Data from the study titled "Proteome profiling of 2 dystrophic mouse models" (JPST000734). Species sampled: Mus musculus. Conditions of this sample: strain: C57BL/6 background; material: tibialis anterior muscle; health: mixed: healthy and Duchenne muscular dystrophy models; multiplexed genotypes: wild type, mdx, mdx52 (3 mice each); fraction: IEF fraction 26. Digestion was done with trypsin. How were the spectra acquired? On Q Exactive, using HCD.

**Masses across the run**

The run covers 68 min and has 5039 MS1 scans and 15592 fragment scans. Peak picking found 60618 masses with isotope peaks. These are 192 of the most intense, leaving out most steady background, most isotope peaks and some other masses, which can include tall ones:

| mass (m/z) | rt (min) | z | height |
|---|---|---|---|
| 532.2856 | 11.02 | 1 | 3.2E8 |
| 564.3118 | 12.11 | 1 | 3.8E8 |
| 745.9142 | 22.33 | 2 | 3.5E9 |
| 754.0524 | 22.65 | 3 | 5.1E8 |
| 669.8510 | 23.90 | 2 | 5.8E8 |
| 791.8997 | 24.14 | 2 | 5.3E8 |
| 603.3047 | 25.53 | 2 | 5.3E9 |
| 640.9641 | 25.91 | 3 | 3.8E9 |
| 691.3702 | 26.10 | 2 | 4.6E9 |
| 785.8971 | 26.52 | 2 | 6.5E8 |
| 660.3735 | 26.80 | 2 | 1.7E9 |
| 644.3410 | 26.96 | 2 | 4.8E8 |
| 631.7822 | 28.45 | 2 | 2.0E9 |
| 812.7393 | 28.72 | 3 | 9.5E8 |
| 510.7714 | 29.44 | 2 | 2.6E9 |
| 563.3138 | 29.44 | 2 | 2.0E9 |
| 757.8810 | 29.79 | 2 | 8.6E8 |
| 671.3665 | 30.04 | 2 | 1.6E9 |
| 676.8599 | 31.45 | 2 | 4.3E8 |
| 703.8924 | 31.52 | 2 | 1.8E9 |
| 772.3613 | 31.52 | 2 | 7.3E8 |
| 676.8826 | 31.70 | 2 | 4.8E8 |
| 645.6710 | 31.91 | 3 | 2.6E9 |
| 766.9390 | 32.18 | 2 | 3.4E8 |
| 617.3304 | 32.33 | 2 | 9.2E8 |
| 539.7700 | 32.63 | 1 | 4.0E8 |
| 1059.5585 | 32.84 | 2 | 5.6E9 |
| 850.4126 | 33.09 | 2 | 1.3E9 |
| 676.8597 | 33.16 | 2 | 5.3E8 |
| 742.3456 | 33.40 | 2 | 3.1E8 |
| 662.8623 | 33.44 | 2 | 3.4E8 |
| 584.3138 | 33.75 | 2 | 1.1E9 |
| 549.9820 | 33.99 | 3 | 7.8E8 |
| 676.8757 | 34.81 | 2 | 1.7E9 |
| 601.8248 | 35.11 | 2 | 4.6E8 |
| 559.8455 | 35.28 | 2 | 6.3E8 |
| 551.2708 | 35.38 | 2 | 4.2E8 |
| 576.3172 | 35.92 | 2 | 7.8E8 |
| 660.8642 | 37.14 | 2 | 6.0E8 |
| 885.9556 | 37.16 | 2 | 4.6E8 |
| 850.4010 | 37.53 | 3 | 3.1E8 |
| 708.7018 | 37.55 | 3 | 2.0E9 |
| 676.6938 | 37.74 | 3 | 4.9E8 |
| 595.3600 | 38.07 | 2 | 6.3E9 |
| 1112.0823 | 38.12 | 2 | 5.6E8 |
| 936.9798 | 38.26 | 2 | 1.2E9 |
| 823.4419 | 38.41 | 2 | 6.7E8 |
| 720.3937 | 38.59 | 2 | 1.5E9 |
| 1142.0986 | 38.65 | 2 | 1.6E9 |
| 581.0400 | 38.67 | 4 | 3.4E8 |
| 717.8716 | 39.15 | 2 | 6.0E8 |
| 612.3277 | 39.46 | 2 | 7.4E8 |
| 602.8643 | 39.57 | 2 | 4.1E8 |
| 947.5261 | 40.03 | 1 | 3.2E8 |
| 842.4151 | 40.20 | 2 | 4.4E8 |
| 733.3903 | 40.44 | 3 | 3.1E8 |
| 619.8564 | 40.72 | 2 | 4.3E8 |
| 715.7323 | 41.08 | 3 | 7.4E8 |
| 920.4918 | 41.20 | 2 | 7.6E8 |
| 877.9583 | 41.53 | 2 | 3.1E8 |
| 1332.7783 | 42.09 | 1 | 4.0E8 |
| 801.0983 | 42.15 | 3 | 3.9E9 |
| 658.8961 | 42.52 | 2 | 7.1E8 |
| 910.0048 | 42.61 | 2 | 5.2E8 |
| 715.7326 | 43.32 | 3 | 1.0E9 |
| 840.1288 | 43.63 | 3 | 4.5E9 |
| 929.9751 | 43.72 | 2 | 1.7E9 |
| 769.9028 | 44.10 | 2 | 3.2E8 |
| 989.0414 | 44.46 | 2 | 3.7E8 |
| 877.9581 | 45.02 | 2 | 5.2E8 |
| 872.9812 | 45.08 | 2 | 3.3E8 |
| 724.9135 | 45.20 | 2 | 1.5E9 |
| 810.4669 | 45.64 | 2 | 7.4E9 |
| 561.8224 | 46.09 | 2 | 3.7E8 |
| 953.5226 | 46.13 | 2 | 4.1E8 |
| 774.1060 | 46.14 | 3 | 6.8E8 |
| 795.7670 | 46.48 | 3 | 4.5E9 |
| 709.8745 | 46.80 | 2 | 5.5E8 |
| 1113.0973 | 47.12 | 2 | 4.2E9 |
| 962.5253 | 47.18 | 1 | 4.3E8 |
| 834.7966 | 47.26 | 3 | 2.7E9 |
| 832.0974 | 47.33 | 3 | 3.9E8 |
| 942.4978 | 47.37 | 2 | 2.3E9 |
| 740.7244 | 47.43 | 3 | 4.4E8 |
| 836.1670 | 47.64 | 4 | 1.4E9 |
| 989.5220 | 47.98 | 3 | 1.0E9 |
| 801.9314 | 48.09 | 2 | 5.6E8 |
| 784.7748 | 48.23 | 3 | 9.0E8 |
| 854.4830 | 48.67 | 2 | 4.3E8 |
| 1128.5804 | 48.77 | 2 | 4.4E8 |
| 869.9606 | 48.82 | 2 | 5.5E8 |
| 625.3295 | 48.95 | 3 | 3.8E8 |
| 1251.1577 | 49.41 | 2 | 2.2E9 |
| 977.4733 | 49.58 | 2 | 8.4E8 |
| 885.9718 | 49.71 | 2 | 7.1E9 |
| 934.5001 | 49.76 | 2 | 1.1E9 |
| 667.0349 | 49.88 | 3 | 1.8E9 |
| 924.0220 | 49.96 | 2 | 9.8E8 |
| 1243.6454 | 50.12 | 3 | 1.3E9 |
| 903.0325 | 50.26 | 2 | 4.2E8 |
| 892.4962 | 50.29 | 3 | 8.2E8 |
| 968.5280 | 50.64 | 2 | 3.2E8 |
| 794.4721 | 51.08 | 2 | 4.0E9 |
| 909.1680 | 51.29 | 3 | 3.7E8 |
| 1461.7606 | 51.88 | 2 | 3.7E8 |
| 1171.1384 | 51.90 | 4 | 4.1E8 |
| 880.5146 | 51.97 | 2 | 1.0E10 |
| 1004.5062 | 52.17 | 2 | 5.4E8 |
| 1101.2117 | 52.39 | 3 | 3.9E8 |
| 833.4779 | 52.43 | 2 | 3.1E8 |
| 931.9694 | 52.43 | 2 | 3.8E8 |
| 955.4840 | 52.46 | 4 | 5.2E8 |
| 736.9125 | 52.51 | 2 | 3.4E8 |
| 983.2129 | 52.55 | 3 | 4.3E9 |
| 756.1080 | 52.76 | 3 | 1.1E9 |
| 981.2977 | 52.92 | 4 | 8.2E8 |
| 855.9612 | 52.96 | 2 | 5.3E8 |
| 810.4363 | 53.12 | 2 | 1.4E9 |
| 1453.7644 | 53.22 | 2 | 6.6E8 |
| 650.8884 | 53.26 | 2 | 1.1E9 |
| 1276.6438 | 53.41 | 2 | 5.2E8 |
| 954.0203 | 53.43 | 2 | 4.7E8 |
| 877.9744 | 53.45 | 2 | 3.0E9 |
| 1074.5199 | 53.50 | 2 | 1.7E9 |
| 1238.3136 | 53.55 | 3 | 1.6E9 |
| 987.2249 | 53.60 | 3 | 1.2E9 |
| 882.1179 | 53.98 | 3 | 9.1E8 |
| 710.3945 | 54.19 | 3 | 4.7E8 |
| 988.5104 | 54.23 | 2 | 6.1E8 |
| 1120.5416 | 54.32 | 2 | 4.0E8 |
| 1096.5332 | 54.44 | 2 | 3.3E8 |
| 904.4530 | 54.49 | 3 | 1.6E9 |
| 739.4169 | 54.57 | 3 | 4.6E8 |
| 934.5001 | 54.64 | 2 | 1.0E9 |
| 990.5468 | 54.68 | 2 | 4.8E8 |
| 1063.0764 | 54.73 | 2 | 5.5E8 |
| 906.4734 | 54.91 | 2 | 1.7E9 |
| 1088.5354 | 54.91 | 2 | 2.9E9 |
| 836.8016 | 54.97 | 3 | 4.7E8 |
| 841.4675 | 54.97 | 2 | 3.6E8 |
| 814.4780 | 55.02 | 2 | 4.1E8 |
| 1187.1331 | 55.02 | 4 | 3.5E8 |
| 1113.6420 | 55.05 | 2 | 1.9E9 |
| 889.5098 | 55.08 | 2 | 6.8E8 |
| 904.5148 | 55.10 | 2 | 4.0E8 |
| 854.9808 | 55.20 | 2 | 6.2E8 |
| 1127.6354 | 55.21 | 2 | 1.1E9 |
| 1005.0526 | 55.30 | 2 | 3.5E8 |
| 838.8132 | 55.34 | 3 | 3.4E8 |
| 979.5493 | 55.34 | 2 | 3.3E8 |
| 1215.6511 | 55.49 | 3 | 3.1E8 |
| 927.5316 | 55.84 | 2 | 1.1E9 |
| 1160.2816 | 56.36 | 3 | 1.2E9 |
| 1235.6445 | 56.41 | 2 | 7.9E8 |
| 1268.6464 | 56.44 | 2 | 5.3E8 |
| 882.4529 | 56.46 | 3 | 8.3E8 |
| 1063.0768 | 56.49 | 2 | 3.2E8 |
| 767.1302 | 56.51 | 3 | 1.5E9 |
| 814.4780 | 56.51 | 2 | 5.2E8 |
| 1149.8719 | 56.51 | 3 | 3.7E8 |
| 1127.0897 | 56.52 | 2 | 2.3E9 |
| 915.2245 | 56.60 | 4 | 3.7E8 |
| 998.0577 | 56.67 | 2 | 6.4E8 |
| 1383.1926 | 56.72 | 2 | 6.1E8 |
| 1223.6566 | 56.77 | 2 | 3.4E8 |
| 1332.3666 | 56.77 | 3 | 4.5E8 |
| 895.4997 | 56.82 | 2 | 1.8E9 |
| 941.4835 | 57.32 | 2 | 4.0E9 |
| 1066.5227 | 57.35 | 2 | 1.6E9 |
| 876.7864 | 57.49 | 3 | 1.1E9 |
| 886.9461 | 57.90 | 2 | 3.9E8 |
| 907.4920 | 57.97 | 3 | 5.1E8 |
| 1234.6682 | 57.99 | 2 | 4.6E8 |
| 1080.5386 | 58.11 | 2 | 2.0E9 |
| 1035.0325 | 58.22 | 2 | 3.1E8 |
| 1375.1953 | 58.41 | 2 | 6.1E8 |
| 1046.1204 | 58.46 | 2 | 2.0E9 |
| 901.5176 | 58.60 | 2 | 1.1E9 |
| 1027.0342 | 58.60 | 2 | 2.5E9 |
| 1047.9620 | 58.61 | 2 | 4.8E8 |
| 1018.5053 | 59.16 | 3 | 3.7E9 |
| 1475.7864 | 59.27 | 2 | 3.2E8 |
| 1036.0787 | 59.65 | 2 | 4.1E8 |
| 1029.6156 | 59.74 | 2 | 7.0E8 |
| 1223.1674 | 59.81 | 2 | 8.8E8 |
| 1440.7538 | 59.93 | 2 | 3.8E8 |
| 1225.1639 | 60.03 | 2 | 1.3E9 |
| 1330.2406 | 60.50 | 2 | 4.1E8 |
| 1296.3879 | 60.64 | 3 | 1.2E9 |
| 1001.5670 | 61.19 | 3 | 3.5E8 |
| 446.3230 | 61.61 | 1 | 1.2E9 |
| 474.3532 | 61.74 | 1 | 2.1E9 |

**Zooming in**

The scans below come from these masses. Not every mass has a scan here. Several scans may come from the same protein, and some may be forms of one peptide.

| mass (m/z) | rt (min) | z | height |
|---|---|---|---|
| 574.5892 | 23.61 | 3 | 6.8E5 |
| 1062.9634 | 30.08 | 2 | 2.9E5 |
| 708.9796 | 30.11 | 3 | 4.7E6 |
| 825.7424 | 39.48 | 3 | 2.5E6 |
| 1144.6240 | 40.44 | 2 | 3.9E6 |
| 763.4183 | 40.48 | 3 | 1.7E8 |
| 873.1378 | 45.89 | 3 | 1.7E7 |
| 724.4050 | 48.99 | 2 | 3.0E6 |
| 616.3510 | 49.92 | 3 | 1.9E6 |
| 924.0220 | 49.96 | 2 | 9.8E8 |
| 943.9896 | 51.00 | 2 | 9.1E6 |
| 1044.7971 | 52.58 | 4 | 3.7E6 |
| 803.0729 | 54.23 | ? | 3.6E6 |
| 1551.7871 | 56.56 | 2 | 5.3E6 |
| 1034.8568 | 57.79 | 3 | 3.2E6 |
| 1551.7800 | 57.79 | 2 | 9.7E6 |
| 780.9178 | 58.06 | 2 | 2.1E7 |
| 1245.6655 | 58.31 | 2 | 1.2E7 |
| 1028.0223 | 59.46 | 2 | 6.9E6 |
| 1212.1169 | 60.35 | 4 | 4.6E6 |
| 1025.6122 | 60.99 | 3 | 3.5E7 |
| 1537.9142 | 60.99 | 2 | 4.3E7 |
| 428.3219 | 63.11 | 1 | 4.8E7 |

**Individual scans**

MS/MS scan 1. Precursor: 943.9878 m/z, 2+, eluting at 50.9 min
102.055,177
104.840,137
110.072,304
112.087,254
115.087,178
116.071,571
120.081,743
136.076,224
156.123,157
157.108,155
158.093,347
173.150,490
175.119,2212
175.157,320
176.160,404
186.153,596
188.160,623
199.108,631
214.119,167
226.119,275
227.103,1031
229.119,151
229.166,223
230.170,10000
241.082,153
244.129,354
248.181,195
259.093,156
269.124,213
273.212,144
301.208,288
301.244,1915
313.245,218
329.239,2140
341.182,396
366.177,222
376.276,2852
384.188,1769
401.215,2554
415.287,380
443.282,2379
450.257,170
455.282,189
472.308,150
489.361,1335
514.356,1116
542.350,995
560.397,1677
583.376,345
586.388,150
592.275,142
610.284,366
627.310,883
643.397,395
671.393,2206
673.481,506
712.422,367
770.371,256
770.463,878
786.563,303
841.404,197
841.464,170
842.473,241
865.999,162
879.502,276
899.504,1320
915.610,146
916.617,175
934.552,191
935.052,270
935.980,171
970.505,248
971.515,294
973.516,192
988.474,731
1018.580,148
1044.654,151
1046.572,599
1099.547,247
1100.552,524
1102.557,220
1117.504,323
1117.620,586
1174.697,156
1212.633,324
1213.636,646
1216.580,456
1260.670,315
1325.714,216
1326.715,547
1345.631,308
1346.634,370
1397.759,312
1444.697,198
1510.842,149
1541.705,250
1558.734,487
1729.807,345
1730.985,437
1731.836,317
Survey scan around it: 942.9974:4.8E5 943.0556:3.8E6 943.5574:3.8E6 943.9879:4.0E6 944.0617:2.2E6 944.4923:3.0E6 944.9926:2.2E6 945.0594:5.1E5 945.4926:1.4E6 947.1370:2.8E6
First choice: [TMT6plex]-VNVEVEFAE[Methyl]PEPER (probable, 90%)
Fragment matches: Imm-E = 102.055, Imm-R-NH3 = 112.087, Imm-F = 120.081, y1-H2O = 157.108, y1-NH3 = 158.093, y1 = 175.119, internal PE-CO = 199.108, internal NV = 214.119, internal PE = 227.103, internal VE = 229.119, cleaved tag = 230.170, a1 = 301.244, b1 = 329.239, y3-NH3 = 384.188, y3 = 401.215, a2 = 415.287, b2 = 443.282, a3 = 514.356, b3 = 542.350, y5-NH3 = 610.284, y5 = 627.310, a4 = 643.397, b4 = 671.393, y6 = 770.371, b5 = 770.463, y7 = 841.404, b6 = 899.504, y8 = 988.474, a7 = 1018.580, b7 = 1046.572, b8 = 1117.620, y10 = 1216.580, b9 = 1260.670, y11 = 1345.631, y11 isotope = 1346.634, y12 = 1444.697, y13-NH3 = 1541.705, y13 = 1558.734

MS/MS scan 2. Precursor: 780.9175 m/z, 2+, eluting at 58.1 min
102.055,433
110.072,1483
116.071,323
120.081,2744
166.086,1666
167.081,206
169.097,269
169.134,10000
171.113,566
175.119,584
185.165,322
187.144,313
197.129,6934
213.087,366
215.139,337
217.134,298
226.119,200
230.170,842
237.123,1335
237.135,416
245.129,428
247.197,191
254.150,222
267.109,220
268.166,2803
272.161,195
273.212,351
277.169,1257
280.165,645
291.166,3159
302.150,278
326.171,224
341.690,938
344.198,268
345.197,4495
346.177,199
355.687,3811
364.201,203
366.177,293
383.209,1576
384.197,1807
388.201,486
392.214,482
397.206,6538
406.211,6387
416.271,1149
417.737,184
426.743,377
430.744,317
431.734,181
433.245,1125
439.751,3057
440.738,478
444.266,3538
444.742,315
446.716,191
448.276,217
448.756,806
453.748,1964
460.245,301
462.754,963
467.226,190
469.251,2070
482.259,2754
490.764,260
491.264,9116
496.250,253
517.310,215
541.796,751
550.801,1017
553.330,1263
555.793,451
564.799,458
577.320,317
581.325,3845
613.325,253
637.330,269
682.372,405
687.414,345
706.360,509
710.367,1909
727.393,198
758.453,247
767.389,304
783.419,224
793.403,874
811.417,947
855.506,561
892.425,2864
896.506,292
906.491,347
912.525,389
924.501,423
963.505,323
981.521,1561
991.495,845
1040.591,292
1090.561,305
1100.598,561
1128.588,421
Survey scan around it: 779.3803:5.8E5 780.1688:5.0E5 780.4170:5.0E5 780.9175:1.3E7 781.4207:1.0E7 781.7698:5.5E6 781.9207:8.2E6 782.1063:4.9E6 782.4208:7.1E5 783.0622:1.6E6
First choice: [TMT6plex]-DVHETLGFPVAF (confident, 99%)
Fragment matches: Imm-E = 102.055, Imm-H = 110.072, Imm-F = 120.081, y1 = 166.086, cleaved tag = 230.170, y2 = 237.123, internal TLG-H2O = 254.150, internal PVA = 268.166, internal TLG = 272.161, internal GFP = 302.150, internal FPV = 344.198, b1 = 345.197, internal VHE = 366.177, a2 = 416.271, y4 = 433.245, b2 = 444.266, b6-H2O 2+ = 453.748, b6 2+ = 462.754, internal VHET = 467.226, b7-H2O 2+ = 482.259, b7 2+ = 491.264, a3 = 553.330, b8-H2O 2+ = 555.793, b8 2+ = 564.799, b3 = 581.325, b9 2+ = 613.325, y6 = 637.330, a4 = 682.372, b4 = 710.367, a5 = 783.419, b5-H2O = 793.403, b5 = 811.417, a6 = 896.506, b6-H2O = 906.491, b6 = 924.501, b7-H2O = 963.505, b7 = 981.521, a8 = 1100.598, b8 = 1128.588

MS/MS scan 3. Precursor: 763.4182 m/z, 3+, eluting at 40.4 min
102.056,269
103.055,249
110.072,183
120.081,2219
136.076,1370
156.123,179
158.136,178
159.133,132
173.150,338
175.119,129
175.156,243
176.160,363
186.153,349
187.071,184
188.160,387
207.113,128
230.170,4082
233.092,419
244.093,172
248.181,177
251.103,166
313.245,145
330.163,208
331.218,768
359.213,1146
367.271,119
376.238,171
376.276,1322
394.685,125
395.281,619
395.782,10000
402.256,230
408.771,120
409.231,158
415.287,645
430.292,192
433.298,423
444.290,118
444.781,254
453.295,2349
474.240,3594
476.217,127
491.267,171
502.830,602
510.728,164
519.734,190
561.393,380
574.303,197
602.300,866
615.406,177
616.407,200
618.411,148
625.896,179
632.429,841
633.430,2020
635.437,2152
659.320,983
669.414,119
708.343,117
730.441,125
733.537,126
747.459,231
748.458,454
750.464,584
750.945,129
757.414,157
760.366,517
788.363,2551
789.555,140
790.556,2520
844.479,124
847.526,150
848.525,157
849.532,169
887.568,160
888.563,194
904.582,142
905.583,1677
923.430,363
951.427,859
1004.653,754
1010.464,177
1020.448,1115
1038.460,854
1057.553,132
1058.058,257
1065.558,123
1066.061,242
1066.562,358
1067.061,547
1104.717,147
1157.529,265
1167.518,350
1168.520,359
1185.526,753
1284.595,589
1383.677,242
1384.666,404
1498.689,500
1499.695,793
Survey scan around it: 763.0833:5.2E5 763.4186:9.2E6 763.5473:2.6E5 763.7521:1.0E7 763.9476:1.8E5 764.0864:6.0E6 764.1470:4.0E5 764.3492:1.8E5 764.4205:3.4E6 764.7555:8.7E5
First choice: [TMT6plex]-EDQGEYSFVVDGK[TMT6plex]K[TMT6plex] (confident, 99%)
Fragment matches: Imm-E = 102.056, Imm-F = 120.081, Imm-Y = 136.076, internal GE = 187.071, cleaved tag = 230.170, internal YS-H2O = 233.092, internal DQ = 244.093, internal YS = 251.103, a1 = 331.218, b1 = 359.213, y2 2+ = 367.271, y1 = 376.276, y3 2+ = 395.782, internal GK[TMT6plex] = 415.287, y4-H2O 2+ = 444.290, y4-NH3 2+ = 444.781, y4 2+ = 453.295, b2 = 474.240, y5 2+ = 502.830, a3 = 574.303, b3 = 602.300, y7 2+ = 625.896, b4 = 659.320, y8 2+ = 669.414, y2 = 733.537, y9 2+ = 750.945, precursor-H2O 3+ = 757.414, a5 = 760.366, b5 = 788.363, y3 = 790.556, y4-H2O = 887.568, y4-NH3 = 888.563, y4 = 905.583, a6 = 923.430, b6 = 951.427, y5 = 1004.653, a7 = 1010.464, b7-H2O = 1020.448, b7 = 1038.460, a8 = 1157.529, b8-H2O = 1167.518, b8-H2O isotope = 1168.520, b8 = 1185.526, b9 = 1284.595, b11 = 1498.689, b11 isotope = 1499.695

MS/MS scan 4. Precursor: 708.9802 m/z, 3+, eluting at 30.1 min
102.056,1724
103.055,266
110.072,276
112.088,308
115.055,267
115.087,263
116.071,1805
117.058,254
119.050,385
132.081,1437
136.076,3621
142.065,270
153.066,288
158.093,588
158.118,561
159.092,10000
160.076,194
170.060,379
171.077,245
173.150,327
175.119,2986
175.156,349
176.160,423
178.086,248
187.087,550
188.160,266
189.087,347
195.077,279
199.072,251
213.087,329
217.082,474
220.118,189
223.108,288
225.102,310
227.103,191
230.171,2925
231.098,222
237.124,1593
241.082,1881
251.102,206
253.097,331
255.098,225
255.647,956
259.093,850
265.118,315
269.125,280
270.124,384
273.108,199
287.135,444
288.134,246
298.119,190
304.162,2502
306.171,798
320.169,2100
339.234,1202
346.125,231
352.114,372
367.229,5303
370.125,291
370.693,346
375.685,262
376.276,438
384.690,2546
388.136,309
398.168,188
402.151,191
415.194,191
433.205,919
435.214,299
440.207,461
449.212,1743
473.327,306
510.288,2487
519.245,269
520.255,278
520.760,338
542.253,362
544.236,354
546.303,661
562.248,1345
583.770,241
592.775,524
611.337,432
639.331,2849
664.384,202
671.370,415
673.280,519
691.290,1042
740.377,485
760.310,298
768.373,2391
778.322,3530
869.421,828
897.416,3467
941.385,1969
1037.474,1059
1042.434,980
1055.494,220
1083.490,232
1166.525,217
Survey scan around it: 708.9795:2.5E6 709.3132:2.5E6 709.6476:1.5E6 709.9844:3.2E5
First choice: [TMT6plex]-HE[Methyl]EEEWTYSEEEER (probable, 90%)
Fragment matches: Imm-E = 102.056, Imm-H = 110.072, Imm-R-NH3 = 112.088, Imm-Y = 136.076, y1-NH3 = 158.093, Imm-W = 159.092, y1 = 175.119, internal SE-CO = 189.087, internal SE-H2O = 199.072, internal SE = 217.082, internal YS-CO = 223.108, cleaved tag = 230.171, internal EE-CO = 231.098, internal TY-CO = 237.124, internal EE-H2O = 241.082, internal YS = 251.102, internal E[Methyl]E-H2O = 255.098, b2 2+ = 255.647, internal EE = 259.093, internal TY = 265.118, internal WT-H2O = 270.124, internal E[Methyl]E = 273.108, y2-NH3 = 287.135, internal WT = 288.134, y2 = 304.162, b3 2+ = 320.169, a1 = 339.234, internal SEE = 346.125, b1 = 367.229, internal EEE-H2O = 370.125, b4-H2O 2+ = 375.685, b4 2+ = 384.690, internal EEE = 388.136, internal E[Methyl]EE = 402.151, y3-H2O = 415.194, y3 = 433.205, b5-H2O 2+ = 440.207, b5 2+ = 449.212, b2 = 510.288, b6 2+ = 542.253, y4-H2O = 544.236, y4 = 562.248, b7-H2O 2+ = 583.770, b7 2+ = 592.775, a3 = 611.337, b3 = 639.331, y5-H2O = 673.280, y5 = 691.290, a4 = 740.377, y6-H2O = 760.310, b4 = 768.373, y6 = 778.322, a5 = 869.421, b5 = 897.416, y7 = 941.385, y8 = 1042.434, a6 = 1055.494, b6 = 1083.490, b7-H2O = 1166.525

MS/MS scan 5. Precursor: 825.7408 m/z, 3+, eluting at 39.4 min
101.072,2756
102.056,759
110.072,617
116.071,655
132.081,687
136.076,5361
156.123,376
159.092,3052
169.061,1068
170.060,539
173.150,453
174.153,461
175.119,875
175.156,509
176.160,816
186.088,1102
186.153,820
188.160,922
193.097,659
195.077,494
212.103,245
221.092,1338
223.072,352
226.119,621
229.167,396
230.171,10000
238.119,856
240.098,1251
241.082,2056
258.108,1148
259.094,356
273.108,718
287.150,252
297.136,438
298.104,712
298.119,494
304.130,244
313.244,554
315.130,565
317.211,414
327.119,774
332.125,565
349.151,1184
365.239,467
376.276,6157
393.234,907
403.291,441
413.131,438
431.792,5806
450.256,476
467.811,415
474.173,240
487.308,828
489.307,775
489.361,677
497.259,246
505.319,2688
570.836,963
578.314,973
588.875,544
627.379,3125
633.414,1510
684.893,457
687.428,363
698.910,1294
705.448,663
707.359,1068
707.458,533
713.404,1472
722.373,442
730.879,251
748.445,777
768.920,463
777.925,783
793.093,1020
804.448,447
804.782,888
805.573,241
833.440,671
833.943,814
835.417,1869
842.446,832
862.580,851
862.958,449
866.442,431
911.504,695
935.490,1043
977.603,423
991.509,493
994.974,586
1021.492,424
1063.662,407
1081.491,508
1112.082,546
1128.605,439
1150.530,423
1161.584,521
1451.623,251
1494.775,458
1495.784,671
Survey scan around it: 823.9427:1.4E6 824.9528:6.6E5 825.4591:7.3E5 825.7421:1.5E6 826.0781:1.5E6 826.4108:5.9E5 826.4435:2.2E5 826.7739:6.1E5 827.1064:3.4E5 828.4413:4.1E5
First choice: YGQEQWEEGDLYDK[TMT6plex]EK[TMT6plex] (confident, 99%)
Fragment matches: Imm-Q = 101.072, Imm-E = 102.056, Imm-Y = 136.076, Imm-W = 159.092, a2 = 193.097, b2 = 221.092, cleaved tag = 230.171, internal GQE = 315.130, b3-NH3 = 332.125, b3 = 349.151, y1 = 376.276, y3 2+ = 431.792, y2-H2O = 487.308, y4 2+ = 489.307, y2 = 505.319, y5 2+ = 570.836, y6 2+ = 627.379, y7 2+ = 684.893, y8 2+ = 713.404, y9-H2O 2+ = 768.920, y9 2+ = 777.925, y10-H2O 2+ = 833.440, y10-H2O 2+ isotope = 833.943, y10 2+ = 842.446, y3 = 862.580, y11 2+ = 935.490, y4 = 977.603

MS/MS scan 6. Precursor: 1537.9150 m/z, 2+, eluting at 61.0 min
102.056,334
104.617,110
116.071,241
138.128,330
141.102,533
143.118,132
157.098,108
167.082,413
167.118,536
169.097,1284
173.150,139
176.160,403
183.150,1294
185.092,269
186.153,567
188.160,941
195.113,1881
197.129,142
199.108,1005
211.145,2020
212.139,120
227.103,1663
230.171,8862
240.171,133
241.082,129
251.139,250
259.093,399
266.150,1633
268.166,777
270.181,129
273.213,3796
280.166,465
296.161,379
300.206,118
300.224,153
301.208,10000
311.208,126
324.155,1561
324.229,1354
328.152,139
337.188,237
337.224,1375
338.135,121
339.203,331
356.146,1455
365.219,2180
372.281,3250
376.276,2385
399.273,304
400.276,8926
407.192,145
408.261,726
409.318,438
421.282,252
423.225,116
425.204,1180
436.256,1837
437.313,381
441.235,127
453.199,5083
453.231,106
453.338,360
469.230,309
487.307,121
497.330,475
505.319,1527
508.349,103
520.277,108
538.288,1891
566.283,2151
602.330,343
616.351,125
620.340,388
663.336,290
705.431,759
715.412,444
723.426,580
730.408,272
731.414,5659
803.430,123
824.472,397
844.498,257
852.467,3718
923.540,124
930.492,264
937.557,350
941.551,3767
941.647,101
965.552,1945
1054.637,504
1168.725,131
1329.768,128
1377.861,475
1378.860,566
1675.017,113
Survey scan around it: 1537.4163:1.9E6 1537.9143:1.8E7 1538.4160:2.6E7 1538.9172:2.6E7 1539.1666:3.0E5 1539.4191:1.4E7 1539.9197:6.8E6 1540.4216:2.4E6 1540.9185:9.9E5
First choice: [TMT6plex]-AVPPEEIPPAVAPSIPLLLPLPEEK[TMT6plex] (confident, 99%)
Fragment matches: Imm-E = 102.056, internal PA-CO = 141.102, internal PS-CO = 157.098, internal PS-H2O = 167.082, internal PP-CO = 167.118, internal PA = 169.097, internal IP-CO = 183.150, internal PS = 185.092, internal PP = 195.113, internal VP = 197.129, internal PE-CO = 199.108, internal IP = 211.145, internal PE = 227.103, cleaved tag = 230.171, internal EE-H2O = 241.082, internal EE = 259.093, internal PPA = 266.150, internal PAV = 268.166, a1 = 273.213, b1 = 301.208, internal PPE = 324.155, internal IPL = 324.229, internal PEE-H2O = 338.135, internal PAVA = 339.203, internal PEE = 356.146, internal PPAV = 365.219, a2 = 372.281, y1 = 376.276, b2 = 400.276, internal LPLP = 421.282, internal VPPE = 423.225, internal PPAVA = 436.256, internal IPLL = 437.313, internal PPEE = 453.199, internal PEEI = 469.230, y2-H2O = 487.307, b3 = 497.330, y2 = 505.319, internal PPEEI = 566.283, y3-H2O = 616.351, internal PPEEIP = 663.336, b5 = 723.426, y4 = 731.414, a6 = 824.472, y5 = 844.498, b6 = 852.467, y6-H2O = 923.540, a7 = 937.557, y6 = 941.551, b7 = 965.552, y7 = 1054.637, b11 = 1329.768, y10 = 1377.861, y10 isotope = 1378.860, y13 = 1675.017

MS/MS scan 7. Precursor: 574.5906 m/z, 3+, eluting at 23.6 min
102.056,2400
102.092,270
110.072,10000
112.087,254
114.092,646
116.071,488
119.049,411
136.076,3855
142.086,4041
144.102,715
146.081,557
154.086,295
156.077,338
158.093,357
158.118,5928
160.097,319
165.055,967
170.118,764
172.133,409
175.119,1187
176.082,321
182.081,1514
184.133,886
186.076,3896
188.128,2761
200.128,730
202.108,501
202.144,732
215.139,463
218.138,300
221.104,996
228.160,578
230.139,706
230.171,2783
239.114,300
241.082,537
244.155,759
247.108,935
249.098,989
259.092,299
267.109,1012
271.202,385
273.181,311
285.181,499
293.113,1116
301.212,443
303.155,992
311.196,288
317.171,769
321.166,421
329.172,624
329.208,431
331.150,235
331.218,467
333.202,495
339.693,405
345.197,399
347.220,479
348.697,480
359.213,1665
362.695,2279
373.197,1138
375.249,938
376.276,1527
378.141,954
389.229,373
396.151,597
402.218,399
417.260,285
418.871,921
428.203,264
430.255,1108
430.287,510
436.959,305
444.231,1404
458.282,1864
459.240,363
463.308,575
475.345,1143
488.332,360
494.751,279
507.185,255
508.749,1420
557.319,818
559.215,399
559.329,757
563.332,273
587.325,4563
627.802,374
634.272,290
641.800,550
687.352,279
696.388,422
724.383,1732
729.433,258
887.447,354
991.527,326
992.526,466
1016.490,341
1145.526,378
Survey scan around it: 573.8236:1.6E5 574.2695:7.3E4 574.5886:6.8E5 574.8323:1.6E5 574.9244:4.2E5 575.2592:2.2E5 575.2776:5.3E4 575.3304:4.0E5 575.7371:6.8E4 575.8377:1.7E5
First choice: [TMT6plex]-EVEHYEEHEEY (confident, 99%)
Fragment matches: Imm-E = 102.056, Imm-H = 110.072, Imm-Y = 136.076, y1 = 182.081, cleaved tag = 230.171, y2-H2O = 293.113, a1 = 331.218, b1 = 359.213, b4 2+ = 362.695, internal EEH-H2O = 378.141, internal EEH = 396.151, a2 = 430.287, b5 2+ = 444.231, b2 = 458.282, b6 2+ = 508.749, y4-H2O = 559.215, a3 = 559.329, b3 = 587.325, b8 2+ = 641.800, a4 = 696.388, b4 = 724.383, b5 = 887.447, b6 = 1016.490, b7 = 1145.526

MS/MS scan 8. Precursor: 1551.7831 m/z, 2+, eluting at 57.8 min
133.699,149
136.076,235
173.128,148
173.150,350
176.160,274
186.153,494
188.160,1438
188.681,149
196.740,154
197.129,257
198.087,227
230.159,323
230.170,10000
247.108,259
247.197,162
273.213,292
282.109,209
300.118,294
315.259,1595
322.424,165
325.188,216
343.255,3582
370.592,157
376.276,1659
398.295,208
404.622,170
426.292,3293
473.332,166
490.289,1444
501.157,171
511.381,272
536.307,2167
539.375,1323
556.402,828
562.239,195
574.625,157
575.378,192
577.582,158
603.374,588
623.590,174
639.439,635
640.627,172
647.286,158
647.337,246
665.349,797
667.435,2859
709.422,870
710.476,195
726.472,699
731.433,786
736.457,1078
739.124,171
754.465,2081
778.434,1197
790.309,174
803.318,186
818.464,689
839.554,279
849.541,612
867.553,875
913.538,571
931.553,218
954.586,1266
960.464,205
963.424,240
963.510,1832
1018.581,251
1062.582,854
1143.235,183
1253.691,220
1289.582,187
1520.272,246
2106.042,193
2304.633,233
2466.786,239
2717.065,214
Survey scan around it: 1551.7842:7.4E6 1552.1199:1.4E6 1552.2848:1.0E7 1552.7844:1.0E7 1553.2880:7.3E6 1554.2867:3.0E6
First choice: [TMT6plex]-LM[Oxidation]LQSISPSDAGEYTAMVGQLEC[Carbamidomethyl]K[TMT6plex] (confident, 99%)
Fragment matches: Imm-Y = 136.076, cleaved tag = 230.170, internal PSD-H2O = 282.109, internal PSD = 300.118, a1 = 315.259, b1 = 343.255, y1 = 376.276, b2-CH4SO = 426.292, b2 = 490.289, y2 = 536.307, b3-CH4SO = 539.375, a3 = 575.378, b3 = 603.374, y3-H2O = 647.337, y3 = 665.349, b4-CH4SO = 667.435, b4 = 731.433, b5-CH4SO = 754.465, y4 = 778.434, b5 = 818.464, b6-CH4SO = 867.553, b6-H2O = 913.538, b6 = 931.553, b7-CH4SO = 954.586, y6 = 963.510, b7 = 1018.581, y7 = 1062.582, b10-CH4SO = 1253.691

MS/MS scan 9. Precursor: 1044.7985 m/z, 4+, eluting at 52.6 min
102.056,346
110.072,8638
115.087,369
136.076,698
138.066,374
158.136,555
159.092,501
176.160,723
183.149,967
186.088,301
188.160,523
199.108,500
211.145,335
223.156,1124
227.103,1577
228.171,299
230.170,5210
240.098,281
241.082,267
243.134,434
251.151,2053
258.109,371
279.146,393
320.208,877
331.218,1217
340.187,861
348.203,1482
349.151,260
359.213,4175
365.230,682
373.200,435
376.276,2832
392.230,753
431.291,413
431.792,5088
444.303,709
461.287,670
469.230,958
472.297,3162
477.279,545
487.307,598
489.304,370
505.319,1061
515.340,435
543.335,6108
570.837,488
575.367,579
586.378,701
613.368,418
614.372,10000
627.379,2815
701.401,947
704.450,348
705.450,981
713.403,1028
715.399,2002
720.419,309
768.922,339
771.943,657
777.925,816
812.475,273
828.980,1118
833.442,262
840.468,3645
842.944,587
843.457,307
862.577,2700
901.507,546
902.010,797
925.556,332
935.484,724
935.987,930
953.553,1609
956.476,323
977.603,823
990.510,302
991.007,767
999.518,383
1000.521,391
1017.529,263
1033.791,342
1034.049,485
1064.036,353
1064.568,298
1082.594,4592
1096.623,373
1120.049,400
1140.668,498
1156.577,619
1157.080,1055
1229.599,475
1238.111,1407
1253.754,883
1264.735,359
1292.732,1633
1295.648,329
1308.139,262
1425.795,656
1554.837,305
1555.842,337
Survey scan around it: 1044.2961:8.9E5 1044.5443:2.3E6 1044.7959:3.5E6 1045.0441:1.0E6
First choice: [TMT6plex]-EIAAPELEPLHLRYGQEQWEEGDLYDK[TMT6plex]EK[TMT6plex] via the M+3 peak (probable, 85%); alternatively [TMT6plex]-EIAAPELEPLHLRYGQ[Deamidated]EQWEEGDLYDK[TMT6plex]EK[TMT6plex] via the M+2 peak (unlikely, 10%)
Either deamidation, or the instrument picked a heavier isotope.
Fragment matches under the best match: Imm-E = 102.056, Imm-H = 110.072, Imm-Y = 136.076, Imm-W = 159.092, internal PL-CO = 183.149, internal GQ = 186.088, internal PE-CO = 199.108, internal PL = 211.145, internal LH-CO = 223.156, internal PE = 227.103, cleaved tag = 230.170, internal QE-H2O = 240.098, internal EL = 243.134, internal LH = 251.151, internal QE = 258.109, a1 = 331.218, internal PEL = 340.187, internal PLH = 348.203, internal YGQ = 349.151, b1 = 359.213, y1 = 376.276, y3 2+ = 431.792, a2 = 444.303, internal PLHL = 461.287, internal PELE = 469.230, b2 = 472.297, y2-H2O = 487.307, y4 2+ = 489.304, y2 = 505.319, a3 = 515.340, b3 = 543.335, y5 2+ = 570.837, a4 = 586.378, b4 = 614.372, y6 2+ = 627.379, y8 2+ = 713.403, b11 2+ = 715.399, y9-H2O 2+ = 768.922, b12 2+ = 771.943, y9 2+ = 777.925, a6 = 812.475, y10-H2O 2+ = 833.442, b6 = 840.468, y3 = 862.577, a7 = 925.556, y11 2+ = 935.484, y11 2+ isotope = 935.987, b7 = 953.553, y4 = 977.603, y12-H2O 2+ = 990.510, y12-NH3 2+ = 991.007, y12 2+ = 999.518, y13 2+ = 1064.036, b8 = 1082.594, y5 = 1140.668, y15 2+ = 1156.577, y15 2+ isotope = 1157.080, y16-NH3 2+ = 1229.599, y16 2+ = 1238.111, y6 = 1253.754, a10 = 1264.735, b10 = 1292.732, y8 = 1425.795, y9 = 1554.837, y9 isotope = 1555.842

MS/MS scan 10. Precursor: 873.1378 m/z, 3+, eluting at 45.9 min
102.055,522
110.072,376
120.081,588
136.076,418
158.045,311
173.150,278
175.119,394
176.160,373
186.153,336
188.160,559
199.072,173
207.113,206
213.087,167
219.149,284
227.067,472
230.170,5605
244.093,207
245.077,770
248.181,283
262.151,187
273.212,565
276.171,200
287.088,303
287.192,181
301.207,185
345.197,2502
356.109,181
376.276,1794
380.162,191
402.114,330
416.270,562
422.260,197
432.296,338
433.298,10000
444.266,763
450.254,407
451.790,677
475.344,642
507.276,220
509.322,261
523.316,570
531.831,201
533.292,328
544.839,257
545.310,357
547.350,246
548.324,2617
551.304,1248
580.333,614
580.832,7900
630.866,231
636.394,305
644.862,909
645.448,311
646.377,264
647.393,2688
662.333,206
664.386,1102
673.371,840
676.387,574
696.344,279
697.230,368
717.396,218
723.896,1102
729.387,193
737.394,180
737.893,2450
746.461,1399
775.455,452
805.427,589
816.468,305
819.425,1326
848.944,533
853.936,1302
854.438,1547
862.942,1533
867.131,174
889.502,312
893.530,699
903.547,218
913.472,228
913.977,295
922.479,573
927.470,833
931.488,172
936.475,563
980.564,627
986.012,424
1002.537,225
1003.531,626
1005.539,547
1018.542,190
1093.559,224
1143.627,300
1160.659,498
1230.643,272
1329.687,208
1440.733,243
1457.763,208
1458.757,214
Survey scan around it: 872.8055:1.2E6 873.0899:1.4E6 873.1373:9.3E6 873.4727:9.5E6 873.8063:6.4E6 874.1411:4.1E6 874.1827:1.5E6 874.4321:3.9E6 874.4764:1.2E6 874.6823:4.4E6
First choice: [TMT6plex]-DVTK[TMT6plex]E[Methyl]DQGEYSFVVDGK[TMT6plex] (probable, 85%)
Fragment matches: Imm-E = 102.055, Imm-F = 120.081, Imm-Y = 136.076, cleaved tag = 230.170, internal DQ = 244.093, b1 = 345.197, y1 = 376.276, a2 = 416.270, y2 = 433.298, b2 = 444.266, b4 2+ = 451.790, b5 2+ = 523.316, b3 = 545.310, y3 = 548.324, b6 2+ = 580.832, b7 2+ = 644.862, y4 = 647.393, b8 2+ = 673.371, internal TK[TMT6plex]E[Methyl]D = 717.396, b9 2+ = 737.893, y5 = 746.461, b10 2+ = 819.425, b11-H2O 2+ = 853.936, b11-H2O 2+ isotope = 854.438, b11 2+ = 862.942, precursor-H2O 3+ = 867.131, y6 = 893.530, b12-H2O 2+ = 927.470, b12 2+ = 936.475, y7 = 980.564, b13 2+ = 986.012, y8 = 1143.627, b6 = 1160.659, y10 = 1329.687, y11-NH3 = 1440.733

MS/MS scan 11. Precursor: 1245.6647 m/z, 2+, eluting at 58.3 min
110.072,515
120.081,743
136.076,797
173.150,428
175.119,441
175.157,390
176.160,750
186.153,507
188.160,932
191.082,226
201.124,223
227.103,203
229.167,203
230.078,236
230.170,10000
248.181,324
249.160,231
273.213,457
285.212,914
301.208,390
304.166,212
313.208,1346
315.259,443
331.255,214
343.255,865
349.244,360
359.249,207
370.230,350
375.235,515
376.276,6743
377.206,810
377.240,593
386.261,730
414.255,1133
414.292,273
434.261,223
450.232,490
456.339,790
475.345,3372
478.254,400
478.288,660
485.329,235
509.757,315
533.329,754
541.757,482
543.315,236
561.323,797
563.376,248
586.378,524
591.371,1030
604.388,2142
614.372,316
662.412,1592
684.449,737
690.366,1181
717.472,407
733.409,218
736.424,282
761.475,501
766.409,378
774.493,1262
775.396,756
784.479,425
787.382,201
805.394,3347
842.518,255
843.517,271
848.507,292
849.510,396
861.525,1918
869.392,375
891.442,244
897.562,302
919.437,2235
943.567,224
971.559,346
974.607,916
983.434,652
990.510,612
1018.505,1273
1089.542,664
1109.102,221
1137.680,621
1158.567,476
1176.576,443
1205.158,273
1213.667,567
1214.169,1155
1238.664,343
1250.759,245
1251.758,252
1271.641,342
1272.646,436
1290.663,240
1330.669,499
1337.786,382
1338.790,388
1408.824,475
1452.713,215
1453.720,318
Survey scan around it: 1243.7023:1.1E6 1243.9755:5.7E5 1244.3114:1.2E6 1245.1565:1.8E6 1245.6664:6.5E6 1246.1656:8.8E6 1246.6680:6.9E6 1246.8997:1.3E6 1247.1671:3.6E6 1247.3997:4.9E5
First choice: [TMT6plex]-M[Oxidation]TFEN[Deamidated]NVASLYLSGIEVK[TMT6plex] (probable, 90%)
Fragment matches: Imm-F = 120.081, Imm-Y = 136.076, cleaved tag = 230.170, y1-NH3 = 359.249, y1 = 376.276, b1 = 377.206, b2-CH4SO = 414.255, y2 = 475.345, b2 = 478.254, b3-CH4SO = 561.323, y3-H2O = 586.378, y3 = 604.388, b4-CH4SO = 690.366, y4 = 717.472, y5 = 774.493, b5-CH4SO = 805.394, y6-H2O = 843.517, y6 = 861.525, b5 = 869.392, b6-CH4SO = 919.437, y7 = 974.607, b6 = 983.434, b7-CH4SO = 1018.505, b8-CH4SO = 1089.542, y8 = 1137.680, b9-CH4SO = 1176.576, precursor-CH4SO 2+ = 1213.667, precursor-CH4SO 2+ isotope = 1214.169, y9 = 1250.759, y9 isotope = 1251.758, y10 = 1337.786, y10 isotope = 1338.790, y11 = 1408.824, b11-CH4SO = 1452.713, b11-CH4SO isotope = 1453.720

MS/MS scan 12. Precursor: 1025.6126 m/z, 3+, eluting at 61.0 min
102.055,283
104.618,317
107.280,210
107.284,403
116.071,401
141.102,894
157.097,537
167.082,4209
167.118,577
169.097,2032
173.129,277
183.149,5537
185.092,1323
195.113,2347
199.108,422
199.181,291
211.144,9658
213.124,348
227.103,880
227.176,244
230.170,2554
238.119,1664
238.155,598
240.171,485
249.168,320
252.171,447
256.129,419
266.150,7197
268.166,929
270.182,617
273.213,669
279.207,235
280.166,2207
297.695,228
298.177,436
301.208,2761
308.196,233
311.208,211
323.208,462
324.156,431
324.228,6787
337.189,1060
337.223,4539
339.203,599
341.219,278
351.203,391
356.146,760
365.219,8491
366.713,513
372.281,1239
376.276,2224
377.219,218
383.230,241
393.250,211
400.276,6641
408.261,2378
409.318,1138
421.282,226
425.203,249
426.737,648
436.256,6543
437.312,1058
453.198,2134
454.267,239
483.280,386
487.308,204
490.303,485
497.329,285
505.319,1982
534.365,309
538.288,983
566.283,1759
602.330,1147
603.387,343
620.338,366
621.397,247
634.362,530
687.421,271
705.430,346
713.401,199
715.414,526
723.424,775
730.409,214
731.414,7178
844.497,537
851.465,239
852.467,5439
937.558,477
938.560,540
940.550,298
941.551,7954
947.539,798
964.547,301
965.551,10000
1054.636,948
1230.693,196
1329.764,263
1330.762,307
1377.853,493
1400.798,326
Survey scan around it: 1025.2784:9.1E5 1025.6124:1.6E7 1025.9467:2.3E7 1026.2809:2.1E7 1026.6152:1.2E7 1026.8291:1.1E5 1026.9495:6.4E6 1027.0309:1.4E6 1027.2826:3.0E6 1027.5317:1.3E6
The same neutral mass as scan 6, in a different charge state and at about the same time. Recurring here: scan 6's b11, y1, y2, y4, y5, y6, y7 and y10.
First choice: [TMT6plex]-AVPPEEIPPAVAPSIPLLLPLPEEK[TMT6plex] (confident, 99%)
Fragment matches: Imm-E = 102.055, cleaved tag = 230.170, internal APS-H2O = 238.119, internal APS = 256.129, internal PPA = 266.150, internal PAV = 268.166, a1 = 273.213, internal PSI-H2O = 280.166, internal PSI = 298.177, b1 = 301.208, internal IPP = 308.196, internal PPE = 324.156, internal IPL = 324.228, internal PAVA = 339.203, internal PEE = 356.146, internal PPAV = 365.219, a2 = 372.281, y1 = 376.276, b2 = 400.276, internal LPLP = 421.282, internal PPAVA = 436.256, internal IPLL = 437.312, internal PPEE = 453.198, y2-H2O = 487.308, b3 = 497.329, y2 = 505.319, internal PLLLP = 534.365, internal PPEEI = 566.283, internal PSIPLL = 621.397, y3 = 634.362, y4-H2O = 713.401, b5 = 723.424, y4 = 731.414, y5 = 844.497, b6 = 852.467, a7 = 937.558, a7 isotope = 938.560, y6 = 941.551, b7-H2O = 947.539, b7 = 965.551, y7 = 1054.636, b10 = 1230.693, b11 = 1329.764, b11 isotope = 1330.762, y10 = 1377.853, b12 = 1400.798

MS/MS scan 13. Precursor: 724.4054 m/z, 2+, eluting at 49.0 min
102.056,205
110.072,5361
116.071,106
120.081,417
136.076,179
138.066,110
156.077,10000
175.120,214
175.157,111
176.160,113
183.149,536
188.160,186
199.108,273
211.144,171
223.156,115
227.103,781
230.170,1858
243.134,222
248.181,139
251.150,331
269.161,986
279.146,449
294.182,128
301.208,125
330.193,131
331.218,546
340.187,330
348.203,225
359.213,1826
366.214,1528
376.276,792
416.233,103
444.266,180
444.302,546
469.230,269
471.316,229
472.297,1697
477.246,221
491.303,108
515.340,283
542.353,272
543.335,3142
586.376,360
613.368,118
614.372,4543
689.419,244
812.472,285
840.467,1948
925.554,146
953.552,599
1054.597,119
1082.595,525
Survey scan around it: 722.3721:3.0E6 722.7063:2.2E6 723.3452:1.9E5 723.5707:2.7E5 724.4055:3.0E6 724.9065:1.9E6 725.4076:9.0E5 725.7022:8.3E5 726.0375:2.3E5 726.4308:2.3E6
First choice: [TMT6plex]-EIAAPELEPLH (confident, 99%)
Fragment matches: Imm-E = 102.056, Imm-H = 110.072, y1-H2O = 138.066, y1 = 156.077, internal PL-CO = 183.149, internal PE-CO = 199.108, internal PL = 211.144, internal PE = 227.103, cleaved tag = 230.170, internal EL = 243.134, y2-H2O = 251.150, y2 = 269.161, a1 = 331.218, internal PEL = 340.187, y3-H2O = 348.203, b1 = 359.213, y3 = 366.214, a2 = 444.302, internal PELE = 469.230, b2 = 472.297, y4-H2O = 477.246, a3 = 515.340, b3 = 543.335, a4 = 586.376, b4 = 614.372, a6 = 812.472, b6 = 840.467, a7 = 925.554, b7 = 953.552, a8 = 1054.597, b8 = 1082.595

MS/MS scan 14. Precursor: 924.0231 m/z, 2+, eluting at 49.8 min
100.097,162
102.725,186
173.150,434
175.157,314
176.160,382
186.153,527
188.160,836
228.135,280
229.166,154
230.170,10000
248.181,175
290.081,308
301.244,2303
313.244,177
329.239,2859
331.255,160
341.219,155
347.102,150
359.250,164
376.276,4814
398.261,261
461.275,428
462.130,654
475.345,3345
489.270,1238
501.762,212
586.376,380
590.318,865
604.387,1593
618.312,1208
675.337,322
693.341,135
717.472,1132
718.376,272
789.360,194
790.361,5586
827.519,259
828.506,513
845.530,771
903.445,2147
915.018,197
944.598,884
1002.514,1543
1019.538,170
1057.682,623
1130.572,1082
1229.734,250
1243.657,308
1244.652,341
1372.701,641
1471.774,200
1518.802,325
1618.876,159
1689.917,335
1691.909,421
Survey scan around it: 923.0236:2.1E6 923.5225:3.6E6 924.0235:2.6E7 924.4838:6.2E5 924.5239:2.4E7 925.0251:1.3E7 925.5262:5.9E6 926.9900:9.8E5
First choice: [TMT6plex]-VC[Carbamidomethyl]EGDIVQLEVK[TMT6plex] (confident, 99%)
Fragment matches: internal VQ = 228.135, cleaved tag = 230.170, internal C[Carbamidomethyl]E = 290.081, a1 = 301.244, b1 = 329.239, internal IVQ = 341.219, internal C[Carbamidomethyl]EG = 347.102, y1-NH3 = 359.250, y1 = 376.276, a2 = 461.275, internal C[Carbamidomethyl]EGD = 462.130, y2 = 475.345, b2 = 489.270, y3-H2O = 586.376, a3 = 590.318, y3 = 604.387, b3 = 618.312, b4 = 675.337, y4 = 717.472, b5 = 790.361, y5-H2O = 827.519, y5-NH3 = 828.506, y5 = 845.530, b6 = 903.445, precursor-H2O 2+ = 915.018, y6 = 944.598, b7 = 1002.514, y7 = 1057.682, b8 = 1130.572, y9 = 1229.734, b9 = 1243.657, b9 isotope = 1244.652, b10 = 1372.701, b11 = 1471.774, y11 = 1518.802

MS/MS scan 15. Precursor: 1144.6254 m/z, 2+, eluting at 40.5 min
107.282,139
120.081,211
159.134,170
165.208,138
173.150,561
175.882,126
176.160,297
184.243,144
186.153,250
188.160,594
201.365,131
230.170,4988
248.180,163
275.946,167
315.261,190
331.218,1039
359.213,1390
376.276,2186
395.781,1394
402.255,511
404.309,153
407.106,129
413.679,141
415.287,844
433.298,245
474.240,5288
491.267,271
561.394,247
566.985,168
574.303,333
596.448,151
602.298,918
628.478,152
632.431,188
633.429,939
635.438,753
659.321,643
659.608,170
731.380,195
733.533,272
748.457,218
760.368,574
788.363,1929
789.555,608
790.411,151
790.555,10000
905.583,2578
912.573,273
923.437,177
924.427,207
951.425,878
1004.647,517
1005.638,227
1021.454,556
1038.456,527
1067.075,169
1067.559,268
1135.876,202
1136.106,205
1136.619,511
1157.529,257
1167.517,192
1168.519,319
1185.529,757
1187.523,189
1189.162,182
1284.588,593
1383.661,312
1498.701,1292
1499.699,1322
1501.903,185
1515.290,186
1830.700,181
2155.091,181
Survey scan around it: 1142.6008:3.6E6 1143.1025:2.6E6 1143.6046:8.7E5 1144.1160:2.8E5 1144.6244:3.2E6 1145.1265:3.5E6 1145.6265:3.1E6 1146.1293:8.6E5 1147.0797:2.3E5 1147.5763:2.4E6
Same neutral mass as scan 3, at another charge and at about the same time. Shared peaks include that scan's b8, b9, b11, y1, y2, y3, y4 and y5.
First choice: [TMT6plex]-EDQGEYSFVVDGK[TMT6plex]K[TMT6plex] (confident, 99%)
Fragment matches: Imm-F = 120.081, cleaved tag = 230.170, a1 = 331.218, b1 = 359.213, y1 = 376.276, internal GK[TMT6plex] = 415.287, b2 = 474.240, a3 = 574.303, b3 = 602.298, b4 = 659.321, y2 = 733.533, a5 = 760.368, b5 = 788.363, y3 = 790.555, y4 = 905.583, a6 = 923.437, b6 = 951.425, y5 = 1004.647, b7 = 1038.456, precursor-NH3 2+ = 1136.106, a8 = 1157.529, b8-H2O = 1167.517, b8 = 1185.529, b9 = 1284.588, b10 = 1383.661, b11 = 1498.701, b11 isotope = 1499.699

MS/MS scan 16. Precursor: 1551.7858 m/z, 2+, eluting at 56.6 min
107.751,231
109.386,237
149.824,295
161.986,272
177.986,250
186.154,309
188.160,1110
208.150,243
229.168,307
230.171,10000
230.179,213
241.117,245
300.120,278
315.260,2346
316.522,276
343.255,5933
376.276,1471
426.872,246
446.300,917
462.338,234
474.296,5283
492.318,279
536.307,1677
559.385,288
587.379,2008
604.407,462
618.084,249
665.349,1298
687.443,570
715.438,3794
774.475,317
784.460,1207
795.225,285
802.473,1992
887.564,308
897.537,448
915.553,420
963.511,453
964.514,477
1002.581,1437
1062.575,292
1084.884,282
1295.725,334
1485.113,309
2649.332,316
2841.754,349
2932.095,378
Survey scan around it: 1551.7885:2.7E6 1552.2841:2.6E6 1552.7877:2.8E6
Same precursor as scan 8. A modification may sit on another residue here, which would move the fragments between the two sites. The peaks in common include scan 8's b1, y1, y2, y3, y6 and y7.
First choice: [TMT6plex]-LMLQSISPSDAGEYTAM[Oxidation]VGQLEC[Carbamidomethyl]K[TMT6plex] (confident, 99%)
Fragment matches: cleaved tag = 230.171, internal PSD = 300.120, a1 = 315.260, b1 = 343.255, y1 = 376.276, a2 = 446.300, b2 = 474.296, y2 = 536.307, a3 = 559.385, b3 = 587.379, y3 = 665.349, a4 = 687.443, b4 = 715.438, a5 = 774.475, b5-H2O = 784.460, b5 = 802.473, a6 = 887.564, b6-H2O = 897.537, b6 = 915.553, y6 = 963.511, y6 isotope = 964.514, b7 = 1002.581, y7 = 1062.575

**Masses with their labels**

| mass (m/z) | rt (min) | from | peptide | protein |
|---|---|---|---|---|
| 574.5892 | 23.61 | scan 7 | [TMT6plex]-EVEHYEEHEEY | Ttn |
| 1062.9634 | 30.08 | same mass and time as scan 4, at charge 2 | [TMT6plex]-HE[Methyl]EEEWTYSEEEER | Ttn |
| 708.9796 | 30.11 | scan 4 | [TMT6plex]-HE[Methyl]EEEWTYSEEEER | Ttn |
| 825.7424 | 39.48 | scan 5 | YGQEQWEEGDLYDK[TMT6plex]EK[TMT6plex] | Ttn |
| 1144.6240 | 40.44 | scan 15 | [TMT6plex]-EDQGEYSFVVDGK[TMT6plex]K[TMT6plex] | Ttn |
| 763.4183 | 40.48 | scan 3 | [TMT6plex]-EDQGEYSFVVDGK[TMT6plex]K[TMT6plex] | Ttn |
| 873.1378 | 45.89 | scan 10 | [TMT6plex]-DVTK[TMT6plex]E[Methyl]DQGEYSFVVDGK[TMT6plex] | Ttn |
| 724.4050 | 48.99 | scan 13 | [TMT6plex]-EIAAPELEPLH | Ttn |
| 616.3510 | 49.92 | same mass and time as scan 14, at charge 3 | [TMT6plex]-VC[Carbamidomethyl]EGDIVQLEVK[TMT6plex] | Ttn |
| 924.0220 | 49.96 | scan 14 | [TMT6plex]-VC[Carbamidomethyl]EGDIVQLEVK[TMT6plex] | Ttn |
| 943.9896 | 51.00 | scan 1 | [TMT6plex]-VNVEVEFAE[Methyl]PEPER | Ttn |
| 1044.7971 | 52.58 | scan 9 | [TMT6plex]-EIAAPELEPLHLRYGQEQWEEGDLYDK[TMT6plex]EK[TMT6plex] via the M+3 peak | Ttn |
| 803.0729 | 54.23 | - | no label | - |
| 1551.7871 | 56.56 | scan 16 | [TMT6plex]-LMLQSISPSDAGEYTAM[Oxidation]VGQLEC[Carbamidomethyl]K[TMT6plex] | Ttn |
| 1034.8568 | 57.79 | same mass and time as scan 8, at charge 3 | [TMT6plex]-LM[Oxidation]LQSISPSDAGEYTAMVGQLEC[Carbamidomethyl]K[TMT6plex] | Ttn |
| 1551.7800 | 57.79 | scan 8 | [TMT6plex]-LM[Oxidation]LQSISPSDAGEYTAMVGQLEC[Carbamidomethyl]K[TMT6plex] | Ttn |
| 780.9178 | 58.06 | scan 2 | [TMT6plex]-DVHETLGFPVAF | Ttn |
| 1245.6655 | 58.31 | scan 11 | [TMT6plex]-M[Oxidation]TFEN[Deamidated]NVASLYLSGIEVK[TMT6plex] | Ttn |
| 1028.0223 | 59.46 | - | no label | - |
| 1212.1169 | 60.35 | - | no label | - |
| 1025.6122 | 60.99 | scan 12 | [TMT6plex]-AVPPEEIPPAVAPSIPLLLPLPEEK[TMT6plex] | Ttn |
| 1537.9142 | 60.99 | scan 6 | [TMT6plex]-AVPPEEIPPAVAPSIPLLLPLPEEK[TMT6plex] | Ttn |
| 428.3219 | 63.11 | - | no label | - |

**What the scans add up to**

- Scans 1, 2, 3, 4, 5, 6, 7, 8, 9, 10, 11, 12, 13, 14, 15 and 16: 13 peptides of Titin (Ttn, A2ASS6). These scans cover residues 1651-1664, 1677-1705, 2333-2350, 2373-2384, 2857-2880, 5422-5439, 8012-8023, 9839-9863, 10369-10382 and 10649-10659 of its 35213 residues.